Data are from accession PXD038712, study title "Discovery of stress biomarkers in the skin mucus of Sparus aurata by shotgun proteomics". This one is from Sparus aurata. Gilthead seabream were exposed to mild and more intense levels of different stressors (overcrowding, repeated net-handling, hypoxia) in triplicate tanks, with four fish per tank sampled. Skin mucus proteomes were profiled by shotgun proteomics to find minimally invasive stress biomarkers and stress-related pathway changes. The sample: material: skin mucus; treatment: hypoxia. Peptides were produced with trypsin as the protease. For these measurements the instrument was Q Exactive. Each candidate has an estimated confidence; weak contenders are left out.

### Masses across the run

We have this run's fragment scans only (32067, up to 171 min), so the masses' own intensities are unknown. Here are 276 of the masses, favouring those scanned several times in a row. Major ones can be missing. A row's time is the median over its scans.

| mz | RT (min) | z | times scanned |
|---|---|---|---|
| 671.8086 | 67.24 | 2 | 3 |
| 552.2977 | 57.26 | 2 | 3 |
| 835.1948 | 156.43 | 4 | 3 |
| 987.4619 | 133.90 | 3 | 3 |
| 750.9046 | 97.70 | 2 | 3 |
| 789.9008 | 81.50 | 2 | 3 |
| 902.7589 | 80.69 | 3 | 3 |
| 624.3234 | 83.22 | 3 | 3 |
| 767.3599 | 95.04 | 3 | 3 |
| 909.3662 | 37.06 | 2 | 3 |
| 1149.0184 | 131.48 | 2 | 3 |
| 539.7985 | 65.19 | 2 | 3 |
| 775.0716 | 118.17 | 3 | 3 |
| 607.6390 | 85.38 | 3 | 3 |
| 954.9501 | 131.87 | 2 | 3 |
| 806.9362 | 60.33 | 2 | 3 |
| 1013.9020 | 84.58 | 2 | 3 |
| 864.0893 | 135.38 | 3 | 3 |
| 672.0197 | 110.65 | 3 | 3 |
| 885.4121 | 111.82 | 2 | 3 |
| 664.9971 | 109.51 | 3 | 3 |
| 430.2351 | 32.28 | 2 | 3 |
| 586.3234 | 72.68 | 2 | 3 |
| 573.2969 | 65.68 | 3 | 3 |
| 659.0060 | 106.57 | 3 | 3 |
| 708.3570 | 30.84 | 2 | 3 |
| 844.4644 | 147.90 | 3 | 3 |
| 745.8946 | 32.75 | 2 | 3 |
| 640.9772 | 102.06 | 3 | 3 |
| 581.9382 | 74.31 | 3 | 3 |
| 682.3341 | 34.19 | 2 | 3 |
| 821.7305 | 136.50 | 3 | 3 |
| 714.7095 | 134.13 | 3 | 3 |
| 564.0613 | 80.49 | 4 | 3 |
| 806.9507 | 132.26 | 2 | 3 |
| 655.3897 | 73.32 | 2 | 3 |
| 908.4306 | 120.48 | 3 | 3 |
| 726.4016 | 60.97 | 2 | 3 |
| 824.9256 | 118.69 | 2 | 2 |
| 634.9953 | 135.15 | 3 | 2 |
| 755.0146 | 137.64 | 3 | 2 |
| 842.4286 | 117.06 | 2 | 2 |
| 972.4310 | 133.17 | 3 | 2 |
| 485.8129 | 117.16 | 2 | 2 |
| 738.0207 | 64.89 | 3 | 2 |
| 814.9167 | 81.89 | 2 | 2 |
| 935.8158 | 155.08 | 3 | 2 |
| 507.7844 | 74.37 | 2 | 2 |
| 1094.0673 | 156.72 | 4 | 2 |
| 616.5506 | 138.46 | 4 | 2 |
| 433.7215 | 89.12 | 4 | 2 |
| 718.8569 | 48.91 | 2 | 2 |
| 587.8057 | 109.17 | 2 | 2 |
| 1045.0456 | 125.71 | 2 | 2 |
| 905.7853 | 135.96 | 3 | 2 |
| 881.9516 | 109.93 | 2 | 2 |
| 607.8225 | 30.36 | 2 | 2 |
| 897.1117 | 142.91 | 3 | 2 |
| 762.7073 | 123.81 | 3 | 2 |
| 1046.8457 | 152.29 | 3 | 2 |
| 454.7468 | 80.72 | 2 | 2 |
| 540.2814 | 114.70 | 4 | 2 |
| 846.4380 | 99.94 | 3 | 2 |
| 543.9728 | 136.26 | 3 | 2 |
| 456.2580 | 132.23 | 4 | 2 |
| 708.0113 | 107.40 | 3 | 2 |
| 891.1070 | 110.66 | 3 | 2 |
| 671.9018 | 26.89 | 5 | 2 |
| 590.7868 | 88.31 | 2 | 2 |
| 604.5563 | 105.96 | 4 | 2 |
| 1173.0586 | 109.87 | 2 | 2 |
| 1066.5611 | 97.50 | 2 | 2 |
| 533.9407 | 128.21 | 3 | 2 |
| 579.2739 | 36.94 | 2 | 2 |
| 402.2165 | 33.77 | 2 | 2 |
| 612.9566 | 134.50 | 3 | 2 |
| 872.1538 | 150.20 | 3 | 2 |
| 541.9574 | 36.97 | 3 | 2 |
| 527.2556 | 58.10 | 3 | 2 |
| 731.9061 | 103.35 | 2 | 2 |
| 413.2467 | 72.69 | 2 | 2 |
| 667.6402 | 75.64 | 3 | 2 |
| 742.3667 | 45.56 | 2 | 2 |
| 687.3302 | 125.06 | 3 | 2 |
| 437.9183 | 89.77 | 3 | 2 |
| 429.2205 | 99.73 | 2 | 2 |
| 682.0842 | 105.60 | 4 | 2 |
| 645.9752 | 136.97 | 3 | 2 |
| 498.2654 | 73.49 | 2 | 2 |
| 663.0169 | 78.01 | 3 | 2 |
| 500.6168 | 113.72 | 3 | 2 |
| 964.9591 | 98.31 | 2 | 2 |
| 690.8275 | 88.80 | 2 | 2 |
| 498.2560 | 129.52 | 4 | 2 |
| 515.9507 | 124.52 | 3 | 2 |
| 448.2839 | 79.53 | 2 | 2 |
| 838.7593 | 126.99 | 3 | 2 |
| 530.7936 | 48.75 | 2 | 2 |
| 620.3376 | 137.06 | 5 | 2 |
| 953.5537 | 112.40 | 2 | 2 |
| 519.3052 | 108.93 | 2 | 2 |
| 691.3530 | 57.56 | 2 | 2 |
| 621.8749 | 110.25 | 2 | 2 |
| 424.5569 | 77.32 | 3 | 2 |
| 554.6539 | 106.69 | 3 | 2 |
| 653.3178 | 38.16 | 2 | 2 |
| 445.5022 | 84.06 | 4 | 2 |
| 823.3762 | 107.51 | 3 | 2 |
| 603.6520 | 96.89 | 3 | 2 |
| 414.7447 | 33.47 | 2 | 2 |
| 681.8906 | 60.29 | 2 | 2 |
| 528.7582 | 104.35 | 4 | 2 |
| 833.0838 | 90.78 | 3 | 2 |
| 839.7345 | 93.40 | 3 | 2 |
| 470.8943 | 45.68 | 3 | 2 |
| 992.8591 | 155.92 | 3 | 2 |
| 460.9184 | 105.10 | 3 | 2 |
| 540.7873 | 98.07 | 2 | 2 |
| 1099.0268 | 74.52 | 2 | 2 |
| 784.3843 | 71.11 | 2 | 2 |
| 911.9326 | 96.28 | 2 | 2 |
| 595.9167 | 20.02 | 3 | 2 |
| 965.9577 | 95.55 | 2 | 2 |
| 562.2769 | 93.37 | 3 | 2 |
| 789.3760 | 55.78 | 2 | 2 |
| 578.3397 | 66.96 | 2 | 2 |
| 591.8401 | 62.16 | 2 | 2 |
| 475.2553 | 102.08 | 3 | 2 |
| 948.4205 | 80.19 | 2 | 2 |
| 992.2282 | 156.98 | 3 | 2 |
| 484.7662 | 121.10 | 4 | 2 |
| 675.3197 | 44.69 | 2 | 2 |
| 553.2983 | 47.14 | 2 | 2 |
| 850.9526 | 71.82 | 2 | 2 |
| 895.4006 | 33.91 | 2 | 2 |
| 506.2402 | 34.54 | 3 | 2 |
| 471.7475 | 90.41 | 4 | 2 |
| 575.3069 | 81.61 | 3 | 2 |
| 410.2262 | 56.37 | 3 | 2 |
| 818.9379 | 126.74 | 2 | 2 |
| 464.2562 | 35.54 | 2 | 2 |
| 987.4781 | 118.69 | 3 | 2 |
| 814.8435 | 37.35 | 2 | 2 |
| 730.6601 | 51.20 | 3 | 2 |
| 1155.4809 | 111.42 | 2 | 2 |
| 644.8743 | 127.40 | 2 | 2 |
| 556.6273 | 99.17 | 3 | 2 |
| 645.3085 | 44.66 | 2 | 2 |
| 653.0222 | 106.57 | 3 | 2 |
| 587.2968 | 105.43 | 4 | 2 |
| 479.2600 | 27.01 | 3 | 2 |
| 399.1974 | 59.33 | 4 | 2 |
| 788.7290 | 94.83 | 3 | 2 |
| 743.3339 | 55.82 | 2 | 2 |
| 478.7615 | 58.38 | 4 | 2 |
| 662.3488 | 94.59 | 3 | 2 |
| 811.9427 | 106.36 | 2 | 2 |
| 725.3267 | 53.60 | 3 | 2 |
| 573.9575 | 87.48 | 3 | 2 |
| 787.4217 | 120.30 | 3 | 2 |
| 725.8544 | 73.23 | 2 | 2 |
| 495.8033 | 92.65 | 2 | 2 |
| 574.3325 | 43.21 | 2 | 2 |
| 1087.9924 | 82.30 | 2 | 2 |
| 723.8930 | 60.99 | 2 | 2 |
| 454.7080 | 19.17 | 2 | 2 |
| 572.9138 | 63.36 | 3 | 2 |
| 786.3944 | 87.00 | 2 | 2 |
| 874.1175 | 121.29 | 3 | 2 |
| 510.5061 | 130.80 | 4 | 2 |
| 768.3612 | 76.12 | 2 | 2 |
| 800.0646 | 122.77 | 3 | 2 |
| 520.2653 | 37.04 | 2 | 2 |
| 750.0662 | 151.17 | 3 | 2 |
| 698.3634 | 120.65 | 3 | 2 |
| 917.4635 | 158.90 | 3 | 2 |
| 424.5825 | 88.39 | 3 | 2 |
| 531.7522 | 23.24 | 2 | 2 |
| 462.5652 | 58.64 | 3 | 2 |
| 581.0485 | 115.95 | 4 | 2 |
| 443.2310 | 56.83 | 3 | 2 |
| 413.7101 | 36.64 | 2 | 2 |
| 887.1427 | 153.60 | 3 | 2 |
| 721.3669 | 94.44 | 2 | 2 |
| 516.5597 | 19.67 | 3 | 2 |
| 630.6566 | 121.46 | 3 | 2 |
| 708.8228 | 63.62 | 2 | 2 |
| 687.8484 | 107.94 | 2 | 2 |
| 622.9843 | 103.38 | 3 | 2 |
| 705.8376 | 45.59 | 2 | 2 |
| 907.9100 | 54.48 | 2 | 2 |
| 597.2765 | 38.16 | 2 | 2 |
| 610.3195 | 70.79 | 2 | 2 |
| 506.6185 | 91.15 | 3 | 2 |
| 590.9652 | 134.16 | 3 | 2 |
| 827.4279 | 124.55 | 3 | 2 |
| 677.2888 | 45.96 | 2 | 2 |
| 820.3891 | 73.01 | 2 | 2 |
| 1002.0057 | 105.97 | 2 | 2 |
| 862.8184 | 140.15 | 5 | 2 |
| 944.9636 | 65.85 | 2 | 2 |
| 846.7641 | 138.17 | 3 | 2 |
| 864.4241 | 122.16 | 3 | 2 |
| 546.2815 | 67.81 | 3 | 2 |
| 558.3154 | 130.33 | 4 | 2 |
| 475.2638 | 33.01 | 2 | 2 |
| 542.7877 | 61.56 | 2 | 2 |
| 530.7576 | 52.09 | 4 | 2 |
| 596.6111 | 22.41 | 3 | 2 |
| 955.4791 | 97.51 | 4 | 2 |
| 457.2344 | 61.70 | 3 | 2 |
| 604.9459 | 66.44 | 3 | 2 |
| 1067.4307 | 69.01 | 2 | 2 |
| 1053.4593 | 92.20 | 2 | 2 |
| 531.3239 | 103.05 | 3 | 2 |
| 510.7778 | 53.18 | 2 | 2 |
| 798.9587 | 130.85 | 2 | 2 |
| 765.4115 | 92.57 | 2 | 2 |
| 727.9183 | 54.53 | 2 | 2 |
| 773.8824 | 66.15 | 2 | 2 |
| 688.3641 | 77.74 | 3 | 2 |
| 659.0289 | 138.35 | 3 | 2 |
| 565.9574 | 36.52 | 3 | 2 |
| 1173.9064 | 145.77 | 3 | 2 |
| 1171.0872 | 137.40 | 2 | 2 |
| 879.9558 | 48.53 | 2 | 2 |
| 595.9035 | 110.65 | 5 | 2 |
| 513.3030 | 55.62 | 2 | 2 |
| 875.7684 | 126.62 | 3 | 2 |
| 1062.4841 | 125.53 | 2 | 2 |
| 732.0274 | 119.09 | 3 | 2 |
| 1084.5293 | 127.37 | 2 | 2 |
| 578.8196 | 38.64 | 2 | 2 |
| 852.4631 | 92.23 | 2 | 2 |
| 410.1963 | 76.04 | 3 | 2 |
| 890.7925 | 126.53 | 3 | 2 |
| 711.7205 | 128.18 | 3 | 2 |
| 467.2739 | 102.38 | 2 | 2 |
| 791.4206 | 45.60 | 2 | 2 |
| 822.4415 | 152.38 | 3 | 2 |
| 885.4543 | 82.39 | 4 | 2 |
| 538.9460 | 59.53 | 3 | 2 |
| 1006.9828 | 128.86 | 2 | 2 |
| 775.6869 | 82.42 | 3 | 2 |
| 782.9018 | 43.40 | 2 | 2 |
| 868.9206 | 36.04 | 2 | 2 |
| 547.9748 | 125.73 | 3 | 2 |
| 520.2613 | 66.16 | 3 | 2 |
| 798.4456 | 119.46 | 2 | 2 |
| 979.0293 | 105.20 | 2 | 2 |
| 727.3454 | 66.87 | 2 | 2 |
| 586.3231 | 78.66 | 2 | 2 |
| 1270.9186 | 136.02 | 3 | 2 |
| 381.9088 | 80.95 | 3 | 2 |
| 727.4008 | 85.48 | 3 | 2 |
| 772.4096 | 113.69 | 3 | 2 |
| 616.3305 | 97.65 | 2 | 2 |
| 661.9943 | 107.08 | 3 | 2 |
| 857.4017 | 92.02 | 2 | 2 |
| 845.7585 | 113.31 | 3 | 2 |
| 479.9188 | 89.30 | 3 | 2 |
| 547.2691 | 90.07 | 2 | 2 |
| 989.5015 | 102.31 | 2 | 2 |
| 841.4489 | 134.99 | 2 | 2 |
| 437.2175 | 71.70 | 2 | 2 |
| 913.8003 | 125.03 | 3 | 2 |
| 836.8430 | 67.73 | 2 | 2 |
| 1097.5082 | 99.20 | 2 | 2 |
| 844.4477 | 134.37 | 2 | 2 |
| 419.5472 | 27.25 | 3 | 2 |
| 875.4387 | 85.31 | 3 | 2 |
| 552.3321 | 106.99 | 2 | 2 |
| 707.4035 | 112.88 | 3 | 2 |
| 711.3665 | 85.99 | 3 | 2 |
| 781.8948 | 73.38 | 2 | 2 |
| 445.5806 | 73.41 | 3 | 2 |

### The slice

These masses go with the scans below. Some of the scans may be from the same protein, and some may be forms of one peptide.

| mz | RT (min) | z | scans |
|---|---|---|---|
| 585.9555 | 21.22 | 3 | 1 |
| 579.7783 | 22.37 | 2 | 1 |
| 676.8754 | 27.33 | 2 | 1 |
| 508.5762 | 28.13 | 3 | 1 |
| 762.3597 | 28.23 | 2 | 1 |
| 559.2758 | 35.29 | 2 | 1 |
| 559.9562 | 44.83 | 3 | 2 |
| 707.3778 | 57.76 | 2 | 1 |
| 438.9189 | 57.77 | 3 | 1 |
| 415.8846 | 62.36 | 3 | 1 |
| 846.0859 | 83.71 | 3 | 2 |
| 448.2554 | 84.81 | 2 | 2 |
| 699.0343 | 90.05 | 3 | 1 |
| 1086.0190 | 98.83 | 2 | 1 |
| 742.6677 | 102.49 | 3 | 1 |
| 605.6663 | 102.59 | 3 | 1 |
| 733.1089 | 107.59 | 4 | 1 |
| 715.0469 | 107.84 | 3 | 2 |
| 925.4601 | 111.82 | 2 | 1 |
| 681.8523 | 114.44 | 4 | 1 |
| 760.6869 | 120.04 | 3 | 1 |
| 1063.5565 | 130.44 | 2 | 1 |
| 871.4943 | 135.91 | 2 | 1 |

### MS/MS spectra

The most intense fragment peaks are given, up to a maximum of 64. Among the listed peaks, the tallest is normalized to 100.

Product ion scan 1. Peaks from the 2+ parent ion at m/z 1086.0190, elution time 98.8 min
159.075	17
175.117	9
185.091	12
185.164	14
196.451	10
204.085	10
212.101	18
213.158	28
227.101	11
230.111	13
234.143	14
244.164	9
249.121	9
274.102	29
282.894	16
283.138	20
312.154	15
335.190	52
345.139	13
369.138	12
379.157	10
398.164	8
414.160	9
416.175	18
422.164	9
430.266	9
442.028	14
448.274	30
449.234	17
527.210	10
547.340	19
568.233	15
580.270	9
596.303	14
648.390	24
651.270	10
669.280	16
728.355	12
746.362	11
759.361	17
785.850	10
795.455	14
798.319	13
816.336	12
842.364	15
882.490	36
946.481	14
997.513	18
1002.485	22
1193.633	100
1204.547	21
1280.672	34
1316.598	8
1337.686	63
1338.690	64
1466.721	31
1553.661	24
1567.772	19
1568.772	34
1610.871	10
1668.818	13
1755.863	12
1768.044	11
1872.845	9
First choice: AASADSTTEGSPVDSFTVLSTK, almost certain
Source protein: MacroH2A.1 histone (MACROH2A1, A0A671Y683)
Peak annotations:
- 335.190: y3
- 448.274: y4
- 547.340: y5
- 648.390: y6
- 795.455: y7
- 882.490: y8
- 997.513: y9
- 1193.633: y11
- 1280.672: y12
- 1337.686: y13
- 1466.721: y14
- 1567.772: y15
- 1668.818: y16
- 1755.863: y17
- 230.111: b3
- 416.175: b5
- 430.266: y4-H2O
- 212.101: b3-H2O
- 283.138: b4-H2O
- 398.164: b5-H2O
- 816.336: b9-H2O
- 159.075: internal AS
- 185.091: internal SP
- 185.164: internal VL-CO
- 213.158: internal VL
- 249.121: internal FT
- 274.102: internal SAD
- 312.154: internal PVD
- 345.139: internal ASAD
- 1338.690: y13 isotope
- 1568.772: y15 isotope

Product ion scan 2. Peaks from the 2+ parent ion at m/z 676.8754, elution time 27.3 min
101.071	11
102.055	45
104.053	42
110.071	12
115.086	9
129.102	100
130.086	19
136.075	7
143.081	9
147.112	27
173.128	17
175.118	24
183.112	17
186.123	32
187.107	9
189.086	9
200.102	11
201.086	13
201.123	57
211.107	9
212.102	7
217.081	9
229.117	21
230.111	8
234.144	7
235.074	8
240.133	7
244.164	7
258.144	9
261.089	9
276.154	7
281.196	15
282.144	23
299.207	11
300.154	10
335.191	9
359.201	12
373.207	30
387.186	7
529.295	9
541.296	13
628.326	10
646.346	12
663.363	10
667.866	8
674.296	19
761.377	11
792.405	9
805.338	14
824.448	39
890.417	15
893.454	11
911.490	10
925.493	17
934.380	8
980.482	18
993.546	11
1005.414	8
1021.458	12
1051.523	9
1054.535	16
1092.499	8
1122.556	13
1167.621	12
First choice: GKLETPVSPAPEK, almost certain
Source protein: MacroH2A.1 histone (MACROH2A1, A0A671Y683)
Peak annotations:
- 147.112: y1
- 276.154: y2
- 373.207: y3
- 541.296: y5
- 628.326: y6
- 824.448: y8
- 925.493: y9
- 1054.535: y10
- 1167.621: y11
- 186.123: b2
- 299.207: b3
- 529.295: b5
- 129.102: y1-H2O
- 130.086: y1-NH3
- 258.144: y2-H2O
- 281.196: b3-H2O
- 667.866: prec-H2O++
- 102.055: immonium E
Probable second peptide in the scan: EVAASTESLQTSK [z=2] - b2 229.117, y2 234.144, b3 300.154, y3 335.191, y6 663.363, y7 792.405, y8 893.454, y9 980.482, y10 1051.523, y11 1122.556

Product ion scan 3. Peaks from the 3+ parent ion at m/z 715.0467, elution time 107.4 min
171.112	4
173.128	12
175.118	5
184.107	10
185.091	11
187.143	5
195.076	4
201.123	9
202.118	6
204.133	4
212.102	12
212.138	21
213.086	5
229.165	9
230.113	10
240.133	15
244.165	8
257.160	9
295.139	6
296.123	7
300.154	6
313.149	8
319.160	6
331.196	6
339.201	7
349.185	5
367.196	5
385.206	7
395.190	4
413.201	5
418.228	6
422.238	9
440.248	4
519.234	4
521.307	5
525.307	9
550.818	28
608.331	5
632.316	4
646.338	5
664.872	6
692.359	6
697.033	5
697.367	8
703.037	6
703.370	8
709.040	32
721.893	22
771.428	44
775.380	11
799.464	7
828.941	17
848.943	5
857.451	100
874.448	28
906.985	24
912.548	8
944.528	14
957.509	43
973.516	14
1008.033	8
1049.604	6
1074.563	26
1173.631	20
First choice: QTTVGDVNIDRPGIFNIAGR, almost certain
Source protein: Diazepam binding inhibitor, acyl-CoA binding protein (LOC115576979, A0A671YYQ8)
Peak annotations:
- 175.118: y1
- 944.528: y9
- 550.818: y10++
- 608.331: y11++
- 664.872: y12++
- 721.893: y13++
- 771.428: y14++
- 828.941: y15++
- 857.451: y16++
- 906.985: y17++
- 957.509: y18++
- 1008.033: y19++
- 230.113: b2
- 848.943: y16-NH3++
- 212.102: b2-H2O
- 213.086: b2-NH3
- 313.149: b3-H2O
- 413.201: b4-NH3
- 202.118: a2
- 709.040: prec-H2O+++
- 171.112: internal GI
- 173.128: internal TV-CO
- 201.123: internal TV
Probable second peptide in the scan: AYFHLLNQISPK [z=2] - y2 244.165, y3 331.196, b4 519.234, b5 632.316, y7 799.464, y8 912.548, y9 1049.604

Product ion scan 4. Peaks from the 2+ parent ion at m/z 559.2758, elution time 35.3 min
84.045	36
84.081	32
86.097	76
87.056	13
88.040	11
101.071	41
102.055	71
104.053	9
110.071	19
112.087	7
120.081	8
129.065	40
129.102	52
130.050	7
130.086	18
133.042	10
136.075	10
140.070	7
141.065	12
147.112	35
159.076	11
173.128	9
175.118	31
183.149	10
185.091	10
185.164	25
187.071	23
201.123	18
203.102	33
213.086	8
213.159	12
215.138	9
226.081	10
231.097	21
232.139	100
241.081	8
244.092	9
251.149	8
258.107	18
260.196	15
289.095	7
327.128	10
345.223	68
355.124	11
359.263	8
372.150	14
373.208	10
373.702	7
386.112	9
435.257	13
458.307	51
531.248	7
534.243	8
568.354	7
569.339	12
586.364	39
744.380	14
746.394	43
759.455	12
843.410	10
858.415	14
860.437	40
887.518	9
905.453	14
First choice: AGENC(cam)QLLGR, almost certain
Source protein: 17-beta-hydroxysteroid dehydrogenase 14 (HSD17B14, A0A671X6V8)
Peak annotations:
- 175.118: y1
- 232.139: y2
- 345.223: y3
- 458.307: y4
- 586.364: y5
- 746.394: y6
- 373.702: y6++
- 860.437: y7
- 129.065: b2
- 258.107: b3
- 372.150: b4
- 569.339: y5-NH3
- 843.410: y7-NH3
- 355.124: b4-NH3
- 101.071: a2
- 159.076: internal GE-CO
- 187.071: internal GE
- 226.081: internal EN-H2O
- 244.092: internal EN
- 289.095: internal C(cam)Q
- 84.045: immonium E-H2O
- 86.097: immonium L/I
- 87.056: immonium N
- 102.055: immonium E
- 112.087: immonium R-NH3
- 133.042: immonium C(cam)

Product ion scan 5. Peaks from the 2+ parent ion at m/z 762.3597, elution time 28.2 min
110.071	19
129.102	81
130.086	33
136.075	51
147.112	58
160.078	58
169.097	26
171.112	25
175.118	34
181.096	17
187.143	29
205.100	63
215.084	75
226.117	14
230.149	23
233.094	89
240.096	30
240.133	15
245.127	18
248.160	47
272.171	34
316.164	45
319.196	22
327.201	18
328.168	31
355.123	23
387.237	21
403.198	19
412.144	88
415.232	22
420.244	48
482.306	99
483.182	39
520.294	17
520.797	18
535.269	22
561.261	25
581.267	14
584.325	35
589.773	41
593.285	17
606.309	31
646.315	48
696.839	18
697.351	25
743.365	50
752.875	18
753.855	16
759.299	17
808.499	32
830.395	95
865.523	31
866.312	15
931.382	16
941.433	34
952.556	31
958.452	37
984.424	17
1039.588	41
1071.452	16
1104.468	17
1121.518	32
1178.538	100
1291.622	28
First choice: MTIGYQSHADTATK, almost certain
Source protein: Eukaryotic translation initiation factor 4eb (EIF4E, A0A671WV84)
Peak annotations:
- 147.112: y1
- 248.160: y2
- 319.196: y3
- 420.244: y4
- 535.269: y5
- 606.309: y6
- 743.365: y7
- 830.395: y8
- 958.452: y9
- 1121.518: y10
- 561.261: y10++
- 1178.538: y11
- 589.773: y11++
- 1291.622: y12
- 646.315: y12++
- 696.839: y13++
- 233.094: b2
- 403.198: b4
- 1104.468: b10
- 129.102: y1-H2O
- 130.086: y1-NH3
- 230.149: y2-H2O
- 941.433: y9-NH3
- 215.084: b2-H2O
- 328.168: b3-H2O
- 205.100: a2
- 171.112: internal IG
- 110.071: immonium H
- 136.075: immonium Y

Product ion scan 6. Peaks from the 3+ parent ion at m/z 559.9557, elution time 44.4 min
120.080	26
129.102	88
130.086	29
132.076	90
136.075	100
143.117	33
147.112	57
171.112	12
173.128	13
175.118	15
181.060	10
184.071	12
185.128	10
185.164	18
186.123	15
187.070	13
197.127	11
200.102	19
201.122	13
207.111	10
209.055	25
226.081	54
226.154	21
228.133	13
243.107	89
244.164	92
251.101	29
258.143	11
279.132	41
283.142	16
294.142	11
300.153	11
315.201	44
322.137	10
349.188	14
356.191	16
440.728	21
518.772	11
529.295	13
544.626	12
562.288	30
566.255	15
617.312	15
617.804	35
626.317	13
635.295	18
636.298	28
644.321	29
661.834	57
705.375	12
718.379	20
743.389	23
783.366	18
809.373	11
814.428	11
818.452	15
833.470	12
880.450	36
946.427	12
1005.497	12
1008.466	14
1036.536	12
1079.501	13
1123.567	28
First choice: NQIAQSGVHVDVDAPK, almost certain
Source protein: Keratin 18a, tandem duplicate 1 (LOC115585319, A0A671U6B7) (or a close relative)
Peak annotations:
- 147.112: y1
- 244.164: y2
- 315.201: y3
- 529.295: y5
- 644.321: y6
- 743.389: y7
- 880.450: y8
- 440.728: y8++
- 1036.536: y10
- 518.772: y10++
- 1123.567: y11
- 562.288: y11++
- 626.317: y12++
- 661.834: y13++
- 718.379: y14++
- 243.107: b2
- 356.191: b3
- 129.102: y1-H2O
- 130.086: y1-NH3
- 226.154: y2-H2O
- 617.312: y12-H2O++
- 617.804: y12-NH3++
- 226.081: b2-NH3
- 185.128: internal IA
- 187.070: internal DA
- 200.102: internal AQ

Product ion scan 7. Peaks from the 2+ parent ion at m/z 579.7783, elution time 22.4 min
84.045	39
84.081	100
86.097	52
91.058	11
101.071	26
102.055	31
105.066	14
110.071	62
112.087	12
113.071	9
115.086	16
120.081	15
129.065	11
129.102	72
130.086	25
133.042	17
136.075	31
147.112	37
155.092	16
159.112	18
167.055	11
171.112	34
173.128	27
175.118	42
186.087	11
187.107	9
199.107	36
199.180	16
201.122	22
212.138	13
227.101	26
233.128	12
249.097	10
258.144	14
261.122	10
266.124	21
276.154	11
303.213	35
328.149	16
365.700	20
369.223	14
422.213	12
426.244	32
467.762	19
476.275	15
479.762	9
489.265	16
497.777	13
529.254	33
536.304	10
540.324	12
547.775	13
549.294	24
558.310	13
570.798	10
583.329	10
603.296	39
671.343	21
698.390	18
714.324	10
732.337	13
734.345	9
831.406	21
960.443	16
First choice: TPEVEPTEEK, almost certain
Source protein: Syntaxin-18 (STX18, A0A671TF25)
Peak annotations:
- 147.112: y1
- 276.154: y2
- 603.296: y5
- 732.337: y6
- 831.406: y7
- 960.443: y8
- 529.254: y9++
- 199.107: b2
- 328.149: b3
- 129.102: y1-H2O
- 130.086: y1-NH3
- 258.144: y2-H2O
- 714.324: y6-H2O
- 171.112: a2
- 84.045: immonium E-H2O
- 84.081: immonium K-NH3
- 102.055: immonium E

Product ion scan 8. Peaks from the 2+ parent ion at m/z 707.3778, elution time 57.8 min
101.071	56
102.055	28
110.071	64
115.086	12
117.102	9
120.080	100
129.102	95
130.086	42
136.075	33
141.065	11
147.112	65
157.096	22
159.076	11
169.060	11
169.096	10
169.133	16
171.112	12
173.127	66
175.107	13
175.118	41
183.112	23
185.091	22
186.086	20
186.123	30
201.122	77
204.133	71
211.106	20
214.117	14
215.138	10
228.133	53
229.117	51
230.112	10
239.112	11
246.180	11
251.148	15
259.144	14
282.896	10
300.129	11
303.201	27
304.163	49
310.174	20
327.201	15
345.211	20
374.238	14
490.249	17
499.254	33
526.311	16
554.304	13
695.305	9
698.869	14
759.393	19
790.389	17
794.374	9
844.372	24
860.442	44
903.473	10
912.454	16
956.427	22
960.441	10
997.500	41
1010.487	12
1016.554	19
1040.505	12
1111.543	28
First choice: GVFLHTDAAQAVGK, almost certain
Source protein: Cysteine desulfurase (NFS1, A0A671Y3N0)
Peak annotations:
- 147.112: y1
- 204.133: y2
- 303.201: y3
- 374.238: y4
- 759.393: y8
- 860.442: y9
- 997.500: y10
- 499.254: y10++
- 157.096: b2
- 304.163: b3
- 554.304: b5
- 912.454: b9
- 1040.505: b10
- 1111.543: b11
- 130.086: y1-NH3
- 186.123: y2-H2O
- 490.249: y10-H2O++
- 129.102: a2
- 526.311: a5
- 171.112: internal AV
- 228.133: internal AVG
- 239.112: internal HT
- 251.148: internal LH
- 101.071: immonium Q
- 110.071: immonium H
- 120.080: immonium F

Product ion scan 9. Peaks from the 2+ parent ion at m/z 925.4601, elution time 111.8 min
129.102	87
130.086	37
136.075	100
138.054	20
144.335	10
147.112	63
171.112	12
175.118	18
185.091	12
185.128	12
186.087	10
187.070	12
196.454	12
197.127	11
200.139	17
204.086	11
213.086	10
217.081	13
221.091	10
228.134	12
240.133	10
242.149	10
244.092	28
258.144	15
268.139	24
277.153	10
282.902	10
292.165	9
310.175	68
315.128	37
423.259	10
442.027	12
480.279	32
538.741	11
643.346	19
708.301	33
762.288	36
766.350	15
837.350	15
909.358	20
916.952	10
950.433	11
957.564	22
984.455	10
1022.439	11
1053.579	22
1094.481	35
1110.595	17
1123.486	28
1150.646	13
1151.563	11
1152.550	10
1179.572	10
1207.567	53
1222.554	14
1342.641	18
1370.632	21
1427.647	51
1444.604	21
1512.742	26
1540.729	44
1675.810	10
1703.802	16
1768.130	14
First choice: (pyro)-QRPNNDELSGLYGLYK, almost certain
Source protein: Diazepam binding inhibitor, acyl-CoA binding protein (LOC115576979, A0A671YYQ8)
Peak annotations:
- 147.112: y1
- 310.175: y2
- 423.259: y3
- 480.279: y4
- 643.346: y5
- 268.139: b2
- 708.301: b6
- 837.350: b7
- 950.433: b8
- 1094.481: b10
- 1207.567: b11
- 1370.632: b12
- 1427.647: b13
- 1540.729: b14
- 1703.802: b15
- 129.102: y1-H2O
- 130.086: y1-NH3
- 292.165: y2-H2O
- 538.741: b10-H2O++
- 1179.572: a11
- 1342.641: a12
- 1512.742: a14
- 1675.810: a15
- 916.952: prec-NH3++
- 171.112: internal GL
- 221.091: internal YG
- 240.133: internal LSG-H2O
- 258.144: internal LSG
- 277.153: internal LY
- 136.075: immonium Y

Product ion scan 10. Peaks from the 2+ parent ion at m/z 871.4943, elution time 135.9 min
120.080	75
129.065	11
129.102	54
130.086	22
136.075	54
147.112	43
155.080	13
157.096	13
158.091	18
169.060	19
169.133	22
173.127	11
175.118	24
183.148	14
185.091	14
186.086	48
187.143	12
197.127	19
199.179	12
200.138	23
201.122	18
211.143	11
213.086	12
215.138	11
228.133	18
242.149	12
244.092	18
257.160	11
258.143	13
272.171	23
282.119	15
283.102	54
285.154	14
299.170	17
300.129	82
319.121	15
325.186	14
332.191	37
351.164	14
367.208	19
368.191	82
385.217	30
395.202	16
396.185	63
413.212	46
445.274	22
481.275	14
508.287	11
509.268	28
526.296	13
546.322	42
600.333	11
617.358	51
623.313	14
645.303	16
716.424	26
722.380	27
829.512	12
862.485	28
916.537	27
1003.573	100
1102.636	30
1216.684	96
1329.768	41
First choice: QGNIINVSSLVATIGQK, almost certain
Source protein: 17-beta-hydroxysteroid dehydrogenase 14 (HSD17B14, A0A671X6V8)
Peak annotations:
- 147.112: y1
- 332.191: y3
- 445.274: y4
- 546.322: y5
- 617.358: y6
- 716.424: y7
- 829.512: y8
- 916.537: y9
- 1003.573: y10
- 1102.636: y11
- 1216.684: y12
- 1329.768: y13
- 186.086: b2
- 300.129: b3
- 413.212: b4
- 526.296: b5
- 129.102: y1-H2O
- 130.086: y1-NH3
- 257.160: y2-H2O
- 258.143: y2-NH3
- 600.333: y6-NH3
- 169.060: b2-NH3
- 282.119: b3-H2O
- 283.102: b3-NH3
- 395.202: b4-H2O
- 396.185: b4-NH3
- 508.287: b5-H2O
- 509.268: b5-NH3
- 623.313: b6-NH3
- 722.380: b7-NH3
- 158.091: a2
- 385.217: a4
- 862.485: prec-H2O++
- 173.127: internal SL-CO
- 187.143: internal TI-CO
- 197.127: internal TI-H2O
- 200.138: internal NI-CO
- 201.122: internal SL
- 215.138: internal TI
- 228.133: internal NI
- 285.154: internal GNI
- 299.170: internal IGQ

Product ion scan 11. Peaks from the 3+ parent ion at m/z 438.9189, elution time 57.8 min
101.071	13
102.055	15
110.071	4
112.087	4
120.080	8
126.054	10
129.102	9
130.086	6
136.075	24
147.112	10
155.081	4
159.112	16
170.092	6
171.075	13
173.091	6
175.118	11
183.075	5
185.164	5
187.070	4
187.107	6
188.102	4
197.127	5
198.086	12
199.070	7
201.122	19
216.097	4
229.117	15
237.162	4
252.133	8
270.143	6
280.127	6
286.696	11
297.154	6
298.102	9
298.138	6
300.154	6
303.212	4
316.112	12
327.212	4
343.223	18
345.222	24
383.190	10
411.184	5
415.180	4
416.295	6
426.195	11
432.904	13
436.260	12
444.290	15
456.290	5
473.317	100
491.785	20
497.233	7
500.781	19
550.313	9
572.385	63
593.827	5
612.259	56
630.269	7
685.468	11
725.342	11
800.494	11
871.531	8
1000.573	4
First choice: QSVEADIVGLRK, almost certain
Source protein: Keratin 18a, tandem duplicate 1 (LOC115585319, A0A671U6B7) (or a close relative)
Peak annotations:
- 147.112: y1
- 303.212: y2
- 416.295: y3
- 473.317: y4
- 237.162: y4++
- 572.385: y5
- 286.696: y5++
- 685.468: y6
- 800.494: y7
- 871.531: y8
- 1000.573: y9
- 216.097: b2
- 630.269: b6
- 129.102: y1-H2O
- 130.086: y1-NH3
- 456.290: y4-NH3
- 491.785: y9-H2O++
- 198.086: b2-H2O
- 199.070: b2-NH3
- 297.154: b3-H2O
- 298.138: b3-NH3
- 426.195: b4-H2O
- 497.233: b5-H2O
- 612.259: b6-H2O
- 725.342: b7-H2O
- 101.071: a1
- 188.102: a2
- 159.112: internal SV-CO
- 187.070: internal AD
- 187.107: internal SV
- 201.122: internal VE-CO
- 229.117: internal VE
- 298.102: internal EAD-H2O
- 300.154: internal VEA
- 316.112: internal EAD
- 327.212: internal GLR
- 415.180: internal VEAD
- 102.055: immonium E
- 112.087: immonium R-NH3

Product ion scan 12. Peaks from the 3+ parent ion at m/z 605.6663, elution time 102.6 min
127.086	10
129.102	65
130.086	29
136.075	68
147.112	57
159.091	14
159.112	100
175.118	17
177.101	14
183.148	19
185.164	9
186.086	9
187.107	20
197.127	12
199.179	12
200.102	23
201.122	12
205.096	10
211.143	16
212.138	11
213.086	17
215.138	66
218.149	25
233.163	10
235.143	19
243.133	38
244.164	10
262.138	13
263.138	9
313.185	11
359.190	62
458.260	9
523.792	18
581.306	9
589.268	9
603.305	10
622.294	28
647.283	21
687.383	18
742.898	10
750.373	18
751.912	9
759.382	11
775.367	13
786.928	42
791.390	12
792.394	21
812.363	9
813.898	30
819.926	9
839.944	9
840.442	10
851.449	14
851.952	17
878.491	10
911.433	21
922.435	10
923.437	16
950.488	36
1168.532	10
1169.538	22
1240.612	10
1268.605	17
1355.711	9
First choice: LEAQLVDLRSELTEAK, highly likely
Source protein: Golgi-associated PDZ and coiled-coil motif-containing protein (GOPC, A0A671V0J4)
Peak annotations:
- 147.112: y1
- 218.149: y2
- 523.792: y9++
- 581.306: y10++
- 687.383: y12++
- 786.928: y14++
- 851.449: y15++
- 243.133: b2
- 129.102: y1-H2O
- 130.086: y1-NH3
- 201.122: y2-NH3
- 759.382: y7-H2O
- 742.898: y13-NH3++
- 215.138: a2
- 313.185: internal AQL
- 851.952: y15++ isotope
Probable second peptide in the scan: SVGYRPDFVGFEVPDK [z=3] - b2 187.107, y2 262.138, y3 359.190, y4 458.260, b7 775.367, y7 791.390, b8 922.435

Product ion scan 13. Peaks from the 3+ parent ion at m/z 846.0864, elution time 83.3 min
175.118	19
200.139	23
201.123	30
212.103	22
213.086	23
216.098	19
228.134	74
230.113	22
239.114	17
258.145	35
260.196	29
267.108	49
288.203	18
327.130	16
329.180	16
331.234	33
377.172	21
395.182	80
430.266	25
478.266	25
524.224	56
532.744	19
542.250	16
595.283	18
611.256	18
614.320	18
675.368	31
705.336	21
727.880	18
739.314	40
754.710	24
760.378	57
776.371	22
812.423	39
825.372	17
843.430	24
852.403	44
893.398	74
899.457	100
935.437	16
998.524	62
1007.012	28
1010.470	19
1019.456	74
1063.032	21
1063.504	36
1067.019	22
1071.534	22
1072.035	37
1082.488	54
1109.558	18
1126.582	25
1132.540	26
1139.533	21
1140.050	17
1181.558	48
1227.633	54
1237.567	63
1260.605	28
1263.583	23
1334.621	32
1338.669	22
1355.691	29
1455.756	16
First choice: AWHESQITEVQTQVSHNTEALK, almost certain
Source protein: Keratin 18a, tandem duplicate 1 (LOC115585319, A0A671U6B7) (or a close relative)
Peak annotations:
- 260.196: y2
- 331.234: y3
- 675.368: y6
- 812.423: y7
- 899.457: y8
- 998.524: y9
- 1126.582: y10
- 1227.633: y11
- 614.320: y11++
- 1355.691: y12
- 727.880: y13++
- 1007.012: y18++
- 1071.534: y19++
- 760.378: y20+++
- 395.182: b3
- 524.224: b4
- 611.256: b5
- 739.314: b6
- 852.403: b7
- 1082.488: b9
- 1181.558: b10
- 329.180: y6-H2O++
- 1109.558: y10-NH3
- 1338.669: y12-NH3
- 377.172: b3-H2O
- 935.437: b8-H2O
- 532.744: b9-H2O++
- 200.139: internal VQ-CO
- 212.103: internal QT-H2O
- 216.098: internal SQ
- 228.134: internal VQ
- 230.113: internal QT
- 239.114: internal HE-CO
- 267.108: internal HE
- 1072.035: y19++ isotope

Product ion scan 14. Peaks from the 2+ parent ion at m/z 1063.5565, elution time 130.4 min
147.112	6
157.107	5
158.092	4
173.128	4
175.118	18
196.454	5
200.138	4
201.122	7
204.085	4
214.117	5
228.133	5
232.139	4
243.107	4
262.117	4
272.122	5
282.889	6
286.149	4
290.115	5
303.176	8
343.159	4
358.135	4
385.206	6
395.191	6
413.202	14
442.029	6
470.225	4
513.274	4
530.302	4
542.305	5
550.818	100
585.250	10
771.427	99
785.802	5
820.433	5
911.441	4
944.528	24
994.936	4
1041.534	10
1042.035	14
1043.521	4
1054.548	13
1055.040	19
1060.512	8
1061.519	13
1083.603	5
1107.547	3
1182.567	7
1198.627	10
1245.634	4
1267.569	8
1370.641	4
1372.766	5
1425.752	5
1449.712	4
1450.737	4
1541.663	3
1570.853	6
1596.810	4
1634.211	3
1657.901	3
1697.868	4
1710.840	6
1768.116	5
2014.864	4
Compared with scan 3, this peptide measures about 17.02 Da lighter. Recurring here: scan 3's y1, y9, y10++ and y14++.
First choice: (pyro)-QTTVGDVNIDRPGIFNIAGR, almost certain
Source protein: Diazepam binding inhibitor, acyl-CoA binding protein (LOC115576979, A0A671YYQ8)
Peak annotations:
- 175.118: y1
- 232.139: y2
- 303.176: y3
- 530.302: y5
- 944.528: y9
- 550.818: y10++
- 771.427: y14++
- 413.202: b4
- 470.225: b5
- 585.250: b6
- 911.441: b9
- 1182.567: b11
- 1449.712: b14
- 1596.810: b15
- 1710.840: b16
- 157.107: y1-H2O
- 158.092: y1-NH3
- 286.149: y3-NH3
- 513.274: y5-NH3
- 1083.603: y10-NH3
- 542.305: y10-NH3++
- 1198.627: y11-NH3
- 1425.752: y13-NH3
- 820.433: y15-NH3++
- 395.191: b4-H2O
- 385.206: a4
- 1054.548: prec-H2O++
- 1055.040: prec-NH3++
- 173.128: internal TV-CO
- 200.138: internal NI-CO
- 201.122: internal TV
- 214.117: internal VN
- 228.133: internal NI
- 262.117: internal FN
- 272.122: internal VGD
- 343.159: internal NID

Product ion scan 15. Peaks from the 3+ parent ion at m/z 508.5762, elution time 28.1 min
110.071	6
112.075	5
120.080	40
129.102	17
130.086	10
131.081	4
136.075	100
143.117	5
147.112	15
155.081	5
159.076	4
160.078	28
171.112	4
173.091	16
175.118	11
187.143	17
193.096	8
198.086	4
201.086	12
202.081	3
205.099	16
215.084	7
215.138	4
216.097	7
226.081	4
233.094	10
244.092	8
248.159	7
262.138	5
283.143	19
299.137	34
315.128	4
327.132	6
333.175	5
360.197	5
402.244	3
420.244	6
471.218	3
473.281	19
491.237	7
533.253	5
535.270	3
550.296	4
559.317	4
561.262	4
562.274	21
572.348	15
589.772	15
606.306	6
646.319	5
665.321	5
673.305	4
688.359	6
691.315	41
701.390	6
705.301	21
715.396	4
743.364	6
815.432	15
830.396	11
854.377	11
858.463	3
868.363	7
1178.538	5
The same neutral mass as scan 5, at another charge and at about the same time. Recurring here: scan 5's y5, y6, y7, y8, y10++, y11, y11++ and y12++.
First choice: MTIGYQSHADTATK, almost certain
Source protein: Eukaryotic translation initiation factor 4eb (EIF4E, A0A671WV84)
Peak annotations:
- 147.112: y1
- 248.159: y2
- 420.244: y4
- 535.270: y5
- 606.306: y6
- 743.364: y7
- 830.396: y8
- 561.262: y10++
- 1178.538: y11
- 589.772: y11++
- 646.319: y12++
- 233.094: b2
- 129.102: y1-H2O
- 130.086: y1-NH3
- 471.218: y9-NH3++
- 215.084: b2-H2O
- 205.099: a2
- 110.071: immonium H
- 136.075: immonium Y
Probable second peptide in the scan: AENEVANLR [z=2] - y1 175.118, b2 201.086, b3 315.128, y3 402.244, y4 473.281, y5 572.348, y6 701.390, y7 815.432

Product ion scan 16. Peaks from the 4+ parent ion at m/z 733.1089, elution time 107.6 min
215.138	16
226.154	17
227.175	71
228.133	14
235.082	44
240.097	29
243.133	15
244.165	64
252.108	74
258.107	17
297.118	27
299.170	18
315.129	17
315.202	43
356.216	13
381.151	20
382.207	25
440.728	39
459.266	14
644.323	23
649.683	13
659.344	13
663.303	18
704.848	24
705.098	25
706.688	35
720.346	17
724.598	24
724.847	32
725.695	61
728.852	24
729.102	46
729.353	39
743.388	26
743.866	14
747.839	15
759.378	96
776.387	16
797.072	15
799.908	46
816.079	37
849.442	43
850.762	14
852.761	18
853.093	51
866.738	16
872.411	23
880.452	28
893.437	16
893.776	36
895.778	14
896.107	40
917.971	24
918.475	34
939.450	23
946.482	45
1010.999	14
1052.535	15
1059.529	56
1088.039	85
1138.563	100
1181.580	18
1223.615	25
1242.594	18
Against scan 6, this peptide measures about 1251.56 Da heavier. Shared peaks include that scan's y2, y3, y6, y7, y8 and y8++.
First choice: NHENEVMELRNQIAQSGVHVDVDAPK, highly likely
Source protein: Keratin 18a, tandem duplicate 1 (LOC115585319, A0A671U6B7) (or a close relative)
Peak annotations:
- 244.165: y2
- 315.202: y3
- 644.323: y6
- 743.388: y7
- 880.452: y8
- 440.728: y8++
- 649.683: y18+++
- 893.437: y24+++
- 252.108: b2
- 381.151: b3
- 747.839: b12++
- 872.411: b23+++
- 226.154: y2-H2O
- 235.082: b2-NH3
- 728.852: prec-NH3++++
- 729.102: prec-NH3++++ isotope
- 729.353: prec-NH3++++ 2nd isotope
- 893.776: y24+++ isotope
Probable second peptide in the scan: ILEQGITGPEGHVLSRPEEVEAEAVNR [z=4] - b2 227.175, b3 356.216, y4 459.266, y6 659.344, y11 1242.594

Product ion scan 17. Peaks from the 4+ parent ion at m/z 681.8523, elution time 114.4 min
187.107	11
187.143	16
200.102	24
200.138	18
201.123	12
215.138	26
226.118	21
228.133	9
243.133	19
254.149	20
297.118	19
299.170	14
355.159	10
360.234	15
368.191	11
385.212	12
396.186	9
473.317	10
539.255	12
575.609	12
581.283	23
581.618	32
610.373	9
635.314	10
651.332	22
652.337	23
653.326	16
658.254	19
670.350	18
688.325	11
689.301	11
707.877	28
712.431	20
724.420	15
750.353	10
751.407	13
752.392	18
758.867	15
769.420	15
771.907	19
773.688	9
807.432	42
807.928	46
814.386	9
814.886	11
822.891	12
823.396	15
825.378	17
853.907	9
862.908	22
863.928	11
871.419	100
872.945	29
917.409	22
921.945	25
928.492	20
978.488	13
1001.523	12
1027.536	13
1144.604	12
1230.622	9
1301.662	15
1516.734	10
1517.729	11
First choice: QANVGSLVLTPQENEC(cam)LFNHLGRK, almost certain
Source protein: WASP like actin nucleation promoting factor (WASL, A0A671Z227)
Peak annotations:
- 360.234: y3
- 473.317: y4
- 610.373: y5
- 724.420: y6
- 1144.604: y9
- 1516.734: y12
- 758.867: y12++
- 822.891: y13++
- 871.419: y14++
- 581.283: y14+++
- 921.945: y15++
- 978.488: y16++
- 752.392: y19+++
- 200.102: b2
- 670.350: b7
- 769.420: b8
- 750.353: y12-NH3++
- 814.386: y13-NH3++
- 862.908: y14-NH3++
- 297.118: b3-NH3
- 396.186: b4-NH3
- 539.255: b6-H2O
- 652.337: b7-H2O
- 653.326: b7-NH3
- 751.407: b8-H2O
- 187.143: internal LT-CO
- 201.123: internal SL
- 215.138: internal LT
- 226.118: internal PQ
- 355.159: internal PQE
- 581.618: y14+++ isotope
- 814.886: y13-NH3++ isotope
- 823.396: y13++ isotope
- 1517.729: y12 isotope

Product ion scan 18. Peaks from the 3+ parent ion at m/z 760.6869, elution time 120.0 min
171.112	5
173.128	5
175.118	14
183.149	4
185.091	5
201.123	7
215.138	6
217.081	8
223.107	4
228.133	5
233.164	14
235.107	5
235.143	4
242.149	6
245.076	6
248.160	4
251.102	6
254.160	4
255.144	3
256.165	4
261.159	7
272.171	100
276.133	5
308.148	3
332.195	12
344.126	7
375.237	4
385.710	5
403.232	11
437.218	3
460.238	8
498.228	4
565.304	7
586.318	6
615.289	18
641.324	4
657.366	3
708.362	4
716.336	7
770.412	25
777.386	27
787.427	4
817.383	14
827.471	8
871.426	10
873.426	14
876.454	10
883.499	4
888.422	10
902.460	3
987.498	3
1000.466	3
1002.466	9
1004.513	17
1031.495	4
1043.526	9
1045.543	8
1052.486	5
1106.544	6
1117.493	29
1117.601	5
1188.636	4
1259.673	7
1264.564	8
First choice: DEPRPLYMDFQATTPMDPR, almost certain
Source protein: Cysteine desulfurase (NFS1, A0A671Y3N0)
Peak annotations:
- 175.118: y1
- 272.171: y2
- 615.289: y5
- 308.148: y5++
- 716.336: y6
- 817.383: y7
- 888.422: y8
- 245.076: b2
- 498.228: b4
- 708.362: b6
- 871.426: b7
- 1002.466: b8
- 1117.493: b9
- 1264.564: b10
- 254.160: y2-H2O
- 255.144: y2-NH3
- 217.081: a2
- 276.133: internal FQ
- 344.126: internal PMD

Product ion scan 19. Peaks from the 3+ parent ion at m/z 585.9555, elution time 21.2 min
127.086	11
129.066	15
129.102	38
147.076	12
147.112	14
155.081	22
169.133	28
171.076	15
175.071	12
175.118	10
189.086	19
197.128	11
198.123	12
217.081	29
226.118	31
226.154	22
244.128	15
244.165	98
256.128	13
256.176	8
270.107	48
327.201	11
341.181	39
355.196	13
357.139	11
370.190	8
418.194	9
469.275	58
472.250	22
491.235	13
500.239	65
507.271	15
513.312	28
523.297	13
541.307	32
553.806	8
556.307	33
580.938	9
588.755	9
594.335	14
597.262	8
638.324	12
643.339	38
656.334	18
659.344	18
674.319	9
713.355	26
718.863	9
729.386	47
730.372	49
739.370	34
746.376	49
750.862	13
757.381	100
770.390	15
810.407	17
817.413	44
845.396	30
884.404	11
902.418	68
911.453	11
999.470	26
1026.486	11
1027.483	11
First choice: TDVRPSTPGDSSSPQPK, almost certain
Source protein: MAP7 domain containing 1b (MAP7D1, A0A671U588)
Peak annotations:
- 147.112: y1
- 244.165: y2
- 469.275: y4
- 556.307: y5
- 643.339: y6
- 730.372: y7
- 845.396: y8
- 902.418: y9
- 999.470: y10
- 500.239: y10++
- 770.390: y15++
- 217.081: b2
- 472.250: b4
- 656.334: b6
- 757.381: b7
- 911.453: b9
- 1026.486: b10
- 129.102: y1-H2O
- 226.154: y2-H2O
- 355.196: y3-NH3
- 884.404: y9-H2O
- 491.235: y10-H2O++
- 638.324: b6-H2O
- 739.370: b7-H2O
- 370.190: b7-H2O++
- 189.086: a2
- 729.386: a7
- 127.086: internal PG-CO
- 147.076: internal SS-CO
- 155.081: internal PG
- 175.071: internal SS
- 198.123: internal PQ-CO
- 226.118: internal PQ
- 256.176: internal VR
- 270.107: internal PGD
- 357.139: internal PGDS
- 1027.483: b10 isotope
Probable second peptide in the scan: TGPVASGSAAPTR [z=2] - y1 175.118, b3 256.128, y7 659.344, y8 746.376, y9 817.413

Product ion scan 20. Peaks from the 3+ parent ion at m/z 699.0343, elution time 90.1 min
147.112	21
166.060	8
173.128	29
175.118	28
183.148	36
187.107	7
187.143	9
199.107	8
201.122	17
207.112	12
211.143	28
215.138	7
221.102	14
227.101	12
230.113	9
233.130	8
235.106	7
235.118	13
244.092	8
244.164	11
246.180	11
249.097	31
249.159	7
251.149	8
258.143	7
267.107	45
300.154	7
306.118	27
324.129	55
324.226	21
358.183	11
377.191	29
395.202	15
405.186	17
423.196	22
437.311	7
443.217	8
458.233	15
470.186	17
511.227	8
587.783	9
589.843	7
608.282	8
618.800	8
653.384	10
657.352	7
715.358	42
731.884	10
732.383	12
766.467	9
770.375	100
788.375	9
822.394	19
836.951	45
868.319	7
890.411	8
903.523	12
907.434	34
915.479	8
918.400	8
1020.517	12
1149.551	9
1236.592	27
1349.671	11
First choice: EHGVPILISEIHPSQPADR, almost certain
Source protein: Golgi-associated PDZ and coiled-coil motif-containing protein (GOPC, A0A671V0J4)
Peak annotations:
- 175.118: y1
- 458.233: y4
- 770.375: y7
- 907.434: y8
- 1020.517: y9
- 1149.551: y10
- 1236.592: y11
- 618.800: y11++
- 1349.671: y12
- 731.884: y13++
- 836.951: y15++
- 267.107: b2
- 324.129: b3
- 423.196: b4
- 890.411: y8-NH3
- 249.097: b2-H2O
- 306.118: b3-H2O
- 405.186: b4-H2O
- 395.202: a4
- 173.128: internal IS-CO
- 183.148: internal PI-CO
- 201.122: internal IS
- 211.143: internal PI
- 235.118: internal HP
- 251.149: internal IH
- 324.226: internal PIL
- 437.311: internal PILI
- 653.384: internal PILISE
- 732.383: y13++ isotope

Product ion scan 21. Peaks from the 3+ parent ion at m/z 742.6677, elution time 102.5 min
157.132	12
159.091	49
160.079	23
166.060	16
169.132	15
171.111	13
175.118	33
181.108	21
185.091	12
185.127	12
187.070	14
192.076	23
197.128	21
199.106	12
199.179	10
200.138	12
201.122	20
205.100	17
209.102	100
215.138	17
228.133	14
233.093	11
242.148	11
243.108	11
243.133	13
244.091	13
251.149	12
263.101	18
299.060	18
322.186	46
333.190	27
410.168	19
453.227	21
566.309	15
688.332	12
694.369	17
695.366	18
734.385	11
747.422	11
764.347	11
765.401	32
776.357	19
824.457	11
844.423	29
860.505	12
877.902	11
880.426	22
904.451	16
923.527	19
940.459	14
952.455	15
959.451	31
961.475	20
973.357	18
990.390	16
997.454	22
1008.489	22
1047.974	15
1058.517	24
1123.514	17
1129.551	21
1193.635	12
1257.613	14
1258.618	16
First choice: MTDNERDQIDQDAQIFMR, almost certain
Source protein: Syntaxin-18 (STX18, A0A671TF25)
Peak annotations:
- 175.118: y1
- 453.227: y3
- 566.309: y4
- 694.369: y5
- 765.401: y6
- 880.426: y7
- 1008.489: y8
- 1123.514: y9
- 997.454: y16++
- 1047.974: y17++
- 233.093: b2
- 990.390: b8
- 973.357: b8-NH3
- 205.100: a2

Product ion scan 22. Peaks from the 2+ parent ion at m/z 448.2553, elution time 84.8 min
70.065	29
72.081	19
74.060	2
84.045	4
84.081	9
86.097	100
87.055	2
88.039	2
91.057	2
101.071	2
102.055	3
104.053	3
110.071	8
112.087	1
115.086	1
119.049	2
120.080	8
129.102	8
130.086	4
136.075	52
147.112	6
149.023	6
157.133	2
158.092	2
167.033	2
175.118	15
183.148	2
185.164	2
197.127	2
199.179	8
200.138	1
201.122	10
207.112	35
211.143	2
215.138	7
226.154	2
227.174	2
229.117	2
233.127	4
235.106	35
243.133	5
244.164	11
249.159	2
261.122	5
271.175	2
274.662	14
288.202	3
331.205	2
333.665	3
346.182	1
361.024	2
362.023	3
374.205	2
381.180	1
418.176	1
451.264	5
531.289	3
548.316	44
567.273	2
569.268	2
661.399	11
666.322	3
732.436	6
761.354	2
First choice: YALPYLR, almost certain
Source protein: 17-beta-hydroxysteroid dehydrogenase 14 (HSD17B14, A0A671X6V8)
Peak annotations:
- 175.118: y1
- 288.202: y2
- 451.264: y3
- 548.316: y4
- 274.662: y4++
- 661.399: y5
- 331.205: y5++
- 732.436: y6
- 235.106: b2
- 158.092: y1-NH3
- 271.175: y2-NH3
- 531.289: y4-NH3
- 207.112: a2
- 183.148: internal LP-CO
- 211.143: internal LP
- 233.127: internal PY-CO
- 261.122: internal PY
- 374.205: internal LPY
- 70.065: immonium P
- 86.097: immonium L/I
- 112.087: immonium R-NH3
- 136.075: immonium Y

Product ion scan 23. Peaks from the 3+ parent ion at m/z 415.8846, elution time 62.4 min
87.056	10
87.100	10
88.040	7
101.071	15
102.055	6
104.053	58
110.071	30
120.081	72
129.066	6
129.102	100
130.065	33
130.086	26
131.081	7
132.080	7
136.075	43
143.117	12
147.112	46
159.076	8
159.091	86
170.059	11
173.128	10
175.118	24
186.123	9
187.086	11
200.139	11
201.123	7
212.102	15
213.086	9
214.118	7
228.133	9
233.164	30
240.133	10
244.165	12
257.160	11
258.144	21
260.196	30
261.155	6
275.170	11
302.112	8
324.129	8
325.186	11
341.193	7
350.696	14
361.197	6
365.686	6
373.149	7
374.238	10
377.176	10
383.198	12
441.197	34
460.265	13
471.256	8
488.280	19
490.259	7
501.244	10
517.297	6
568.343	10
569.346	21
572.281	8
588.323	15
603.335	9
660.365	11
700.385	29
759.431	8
First choice: AKWDAWNVQK, almost certain
Source protein: Diazepam binding inhibitor, acyl-CoA binding protein (LOC115576979, A0A671YYQ8)
Peak annotations:
- 147.112: y1
- 275.170: y2
- 374.238: y3
- 488.280: y4
- 200.139: b2
- 501.244: b4
- 572.281: b5
- 129.102: y1-H2O
- 130.086: y1-NH3
- 257.160: y2-H2O
- 258.144: y2-NH3
- 471.256: y4-NH3
- 373.149: internal WDA
- 87.056: immonium N
- 88.040: immonium D
- 101.071: immonium Q
- 159.091: immonium W

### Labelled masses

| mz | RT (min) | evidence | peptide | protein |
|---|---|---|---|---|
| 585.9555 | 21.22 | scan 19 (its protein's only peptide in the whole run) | TDVRPSTPGDSSSPQPK | MAP7D1 (rests on one peptide) |
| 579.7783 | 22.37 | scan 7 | TPEVEPTEEK | STX18 |
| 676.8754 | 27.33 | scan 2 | GKLETPVSPAPEK | MACROH2A1 |
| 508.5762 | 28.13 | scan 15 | MTIGYQSHADTATK | EIF4E |
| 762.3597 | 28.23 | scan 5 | MTIGYQSHADTATK | EIF4E |
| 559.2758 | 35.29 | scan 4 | AGENC(cam)QLLGR | HSD17B14 |
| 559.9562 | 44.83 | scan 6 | NQIAQSGVHVDVDAPK | Keratin 18a, tandem duplicate 1 (A0A671U6B7) (or a close relative) |
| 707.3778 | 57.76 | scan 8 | GVFLHTDAAQAVGK | NFS1 |
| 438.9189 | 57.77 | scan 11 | QSVEADIVGLRK | Keratin 18a, tandem duplicate 1 (A0A671U6B7) (or a close relative) |
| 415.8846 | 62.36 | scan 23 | AKWDAWNVQK | Diazepam binding inhibitor, acyl-CoA binding protein (A0A671YYQ8) |
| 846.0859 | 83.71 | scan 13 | AWHESQITEVQTQVSHNTEALK | Keratin 18a, tandem duplicate 1 (A0A671U6B7) (or a close relative) |
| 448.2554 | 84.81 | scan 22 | YALPYLR | HSD17B14 |
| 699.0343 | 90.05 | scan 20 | EHGVPILISEIHPSQPADR | GOPC |
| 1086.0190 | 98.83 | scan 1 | AASADSTTEGSPVDSFTVLSTK | MACROH2A1 |
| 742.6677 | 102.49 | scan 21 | MTDNERDQIDQDAQIFMR | STX18 |
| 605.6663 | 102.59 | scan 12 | LEAQLVDLRSELTEAK | GOPC |
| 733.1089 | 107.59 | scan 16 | NHENEVMELRNQIAQSGVHVDVDAPK | Keratin 18a, tandem duplicate 1 (A0A671U6B7) (or a close relative) |
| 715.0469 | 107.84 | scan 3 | QTTVGDVNIDRPGIFNIAGR | Diazepam binding inhibitor, acyl-CoA binding protein (A0A671YYQ8) |
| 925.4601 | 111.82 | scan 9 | (pyro)-QRPNNDELSGLYGLYK | Diazepam binding inhibitor, acyl-CoA binding protein (A0A671YYQ8) |
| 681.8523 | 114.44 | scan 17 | QANVGSLVLTPQENEC(cam)LFNHLGRK | WASL |
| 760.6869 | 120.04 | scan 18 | DEPRPLYMDFQATTPMDPR | NFS1 |
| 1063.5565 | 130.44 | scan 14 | (pyro)-QTTVGDVNIDRPGIFNIAGR | Diazepam binding inhibitor, acyl-CoA binding protein (A0A671YYQ8) |
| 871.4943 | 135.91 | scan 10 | QGNIINVSSLVATIGQK | HSD17B14 |

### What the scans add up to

- Scans 1 and 2: 2 peptides of MacroH2A.1 histone (MACROH2A1, A0A671Y683). These scans cover residues 170-182 and 213-234 of its 417 residues.
- Scans 3, 9, 14 and 23: 3 peptides of Diazepam binding inhibitor, acyl-CoA binding protein (LOC115576979, A0A671YYQ8). These scans cover residues 17-62 of its 88 residues.
- Scans 4, 10 and 22: 3 peptides of 17-beta-hydroxysteroid dehydrogenase 14 (HSD17B14, A0A671X6V8). These scans cover residues 127-133, 136-152 and 211-220 of its 264 residues.
- Scans 6, 11, 13 and 16: 4 peptides of Keratin 18a, tandem duplicate 1 (LOC115585319, A0A671U6B7). These scans cover residues 177-188, 217-242 and 270-291 of its 427 residues.
- Scans 7 and 21: 2 peptides of Syntaxin-18 (STX18, A0A671TF25). These scans cover residues 83-100 and 175-184 of its 323 residues.
- Scans 8 and 18: 2 peptides of Cysteine desulfurase (NFS1, A0A671Y3N0). These scans cover residues 65-83 and 237-250 of its 468 residues.
- Scans 12 and 20: 2 peptides of Golgi-associated PDZ and coiled-coil motif-containing protein (GOPC, A0A671V0J4). These scans cover residues 86-101 and 300-318 of its 445 residues.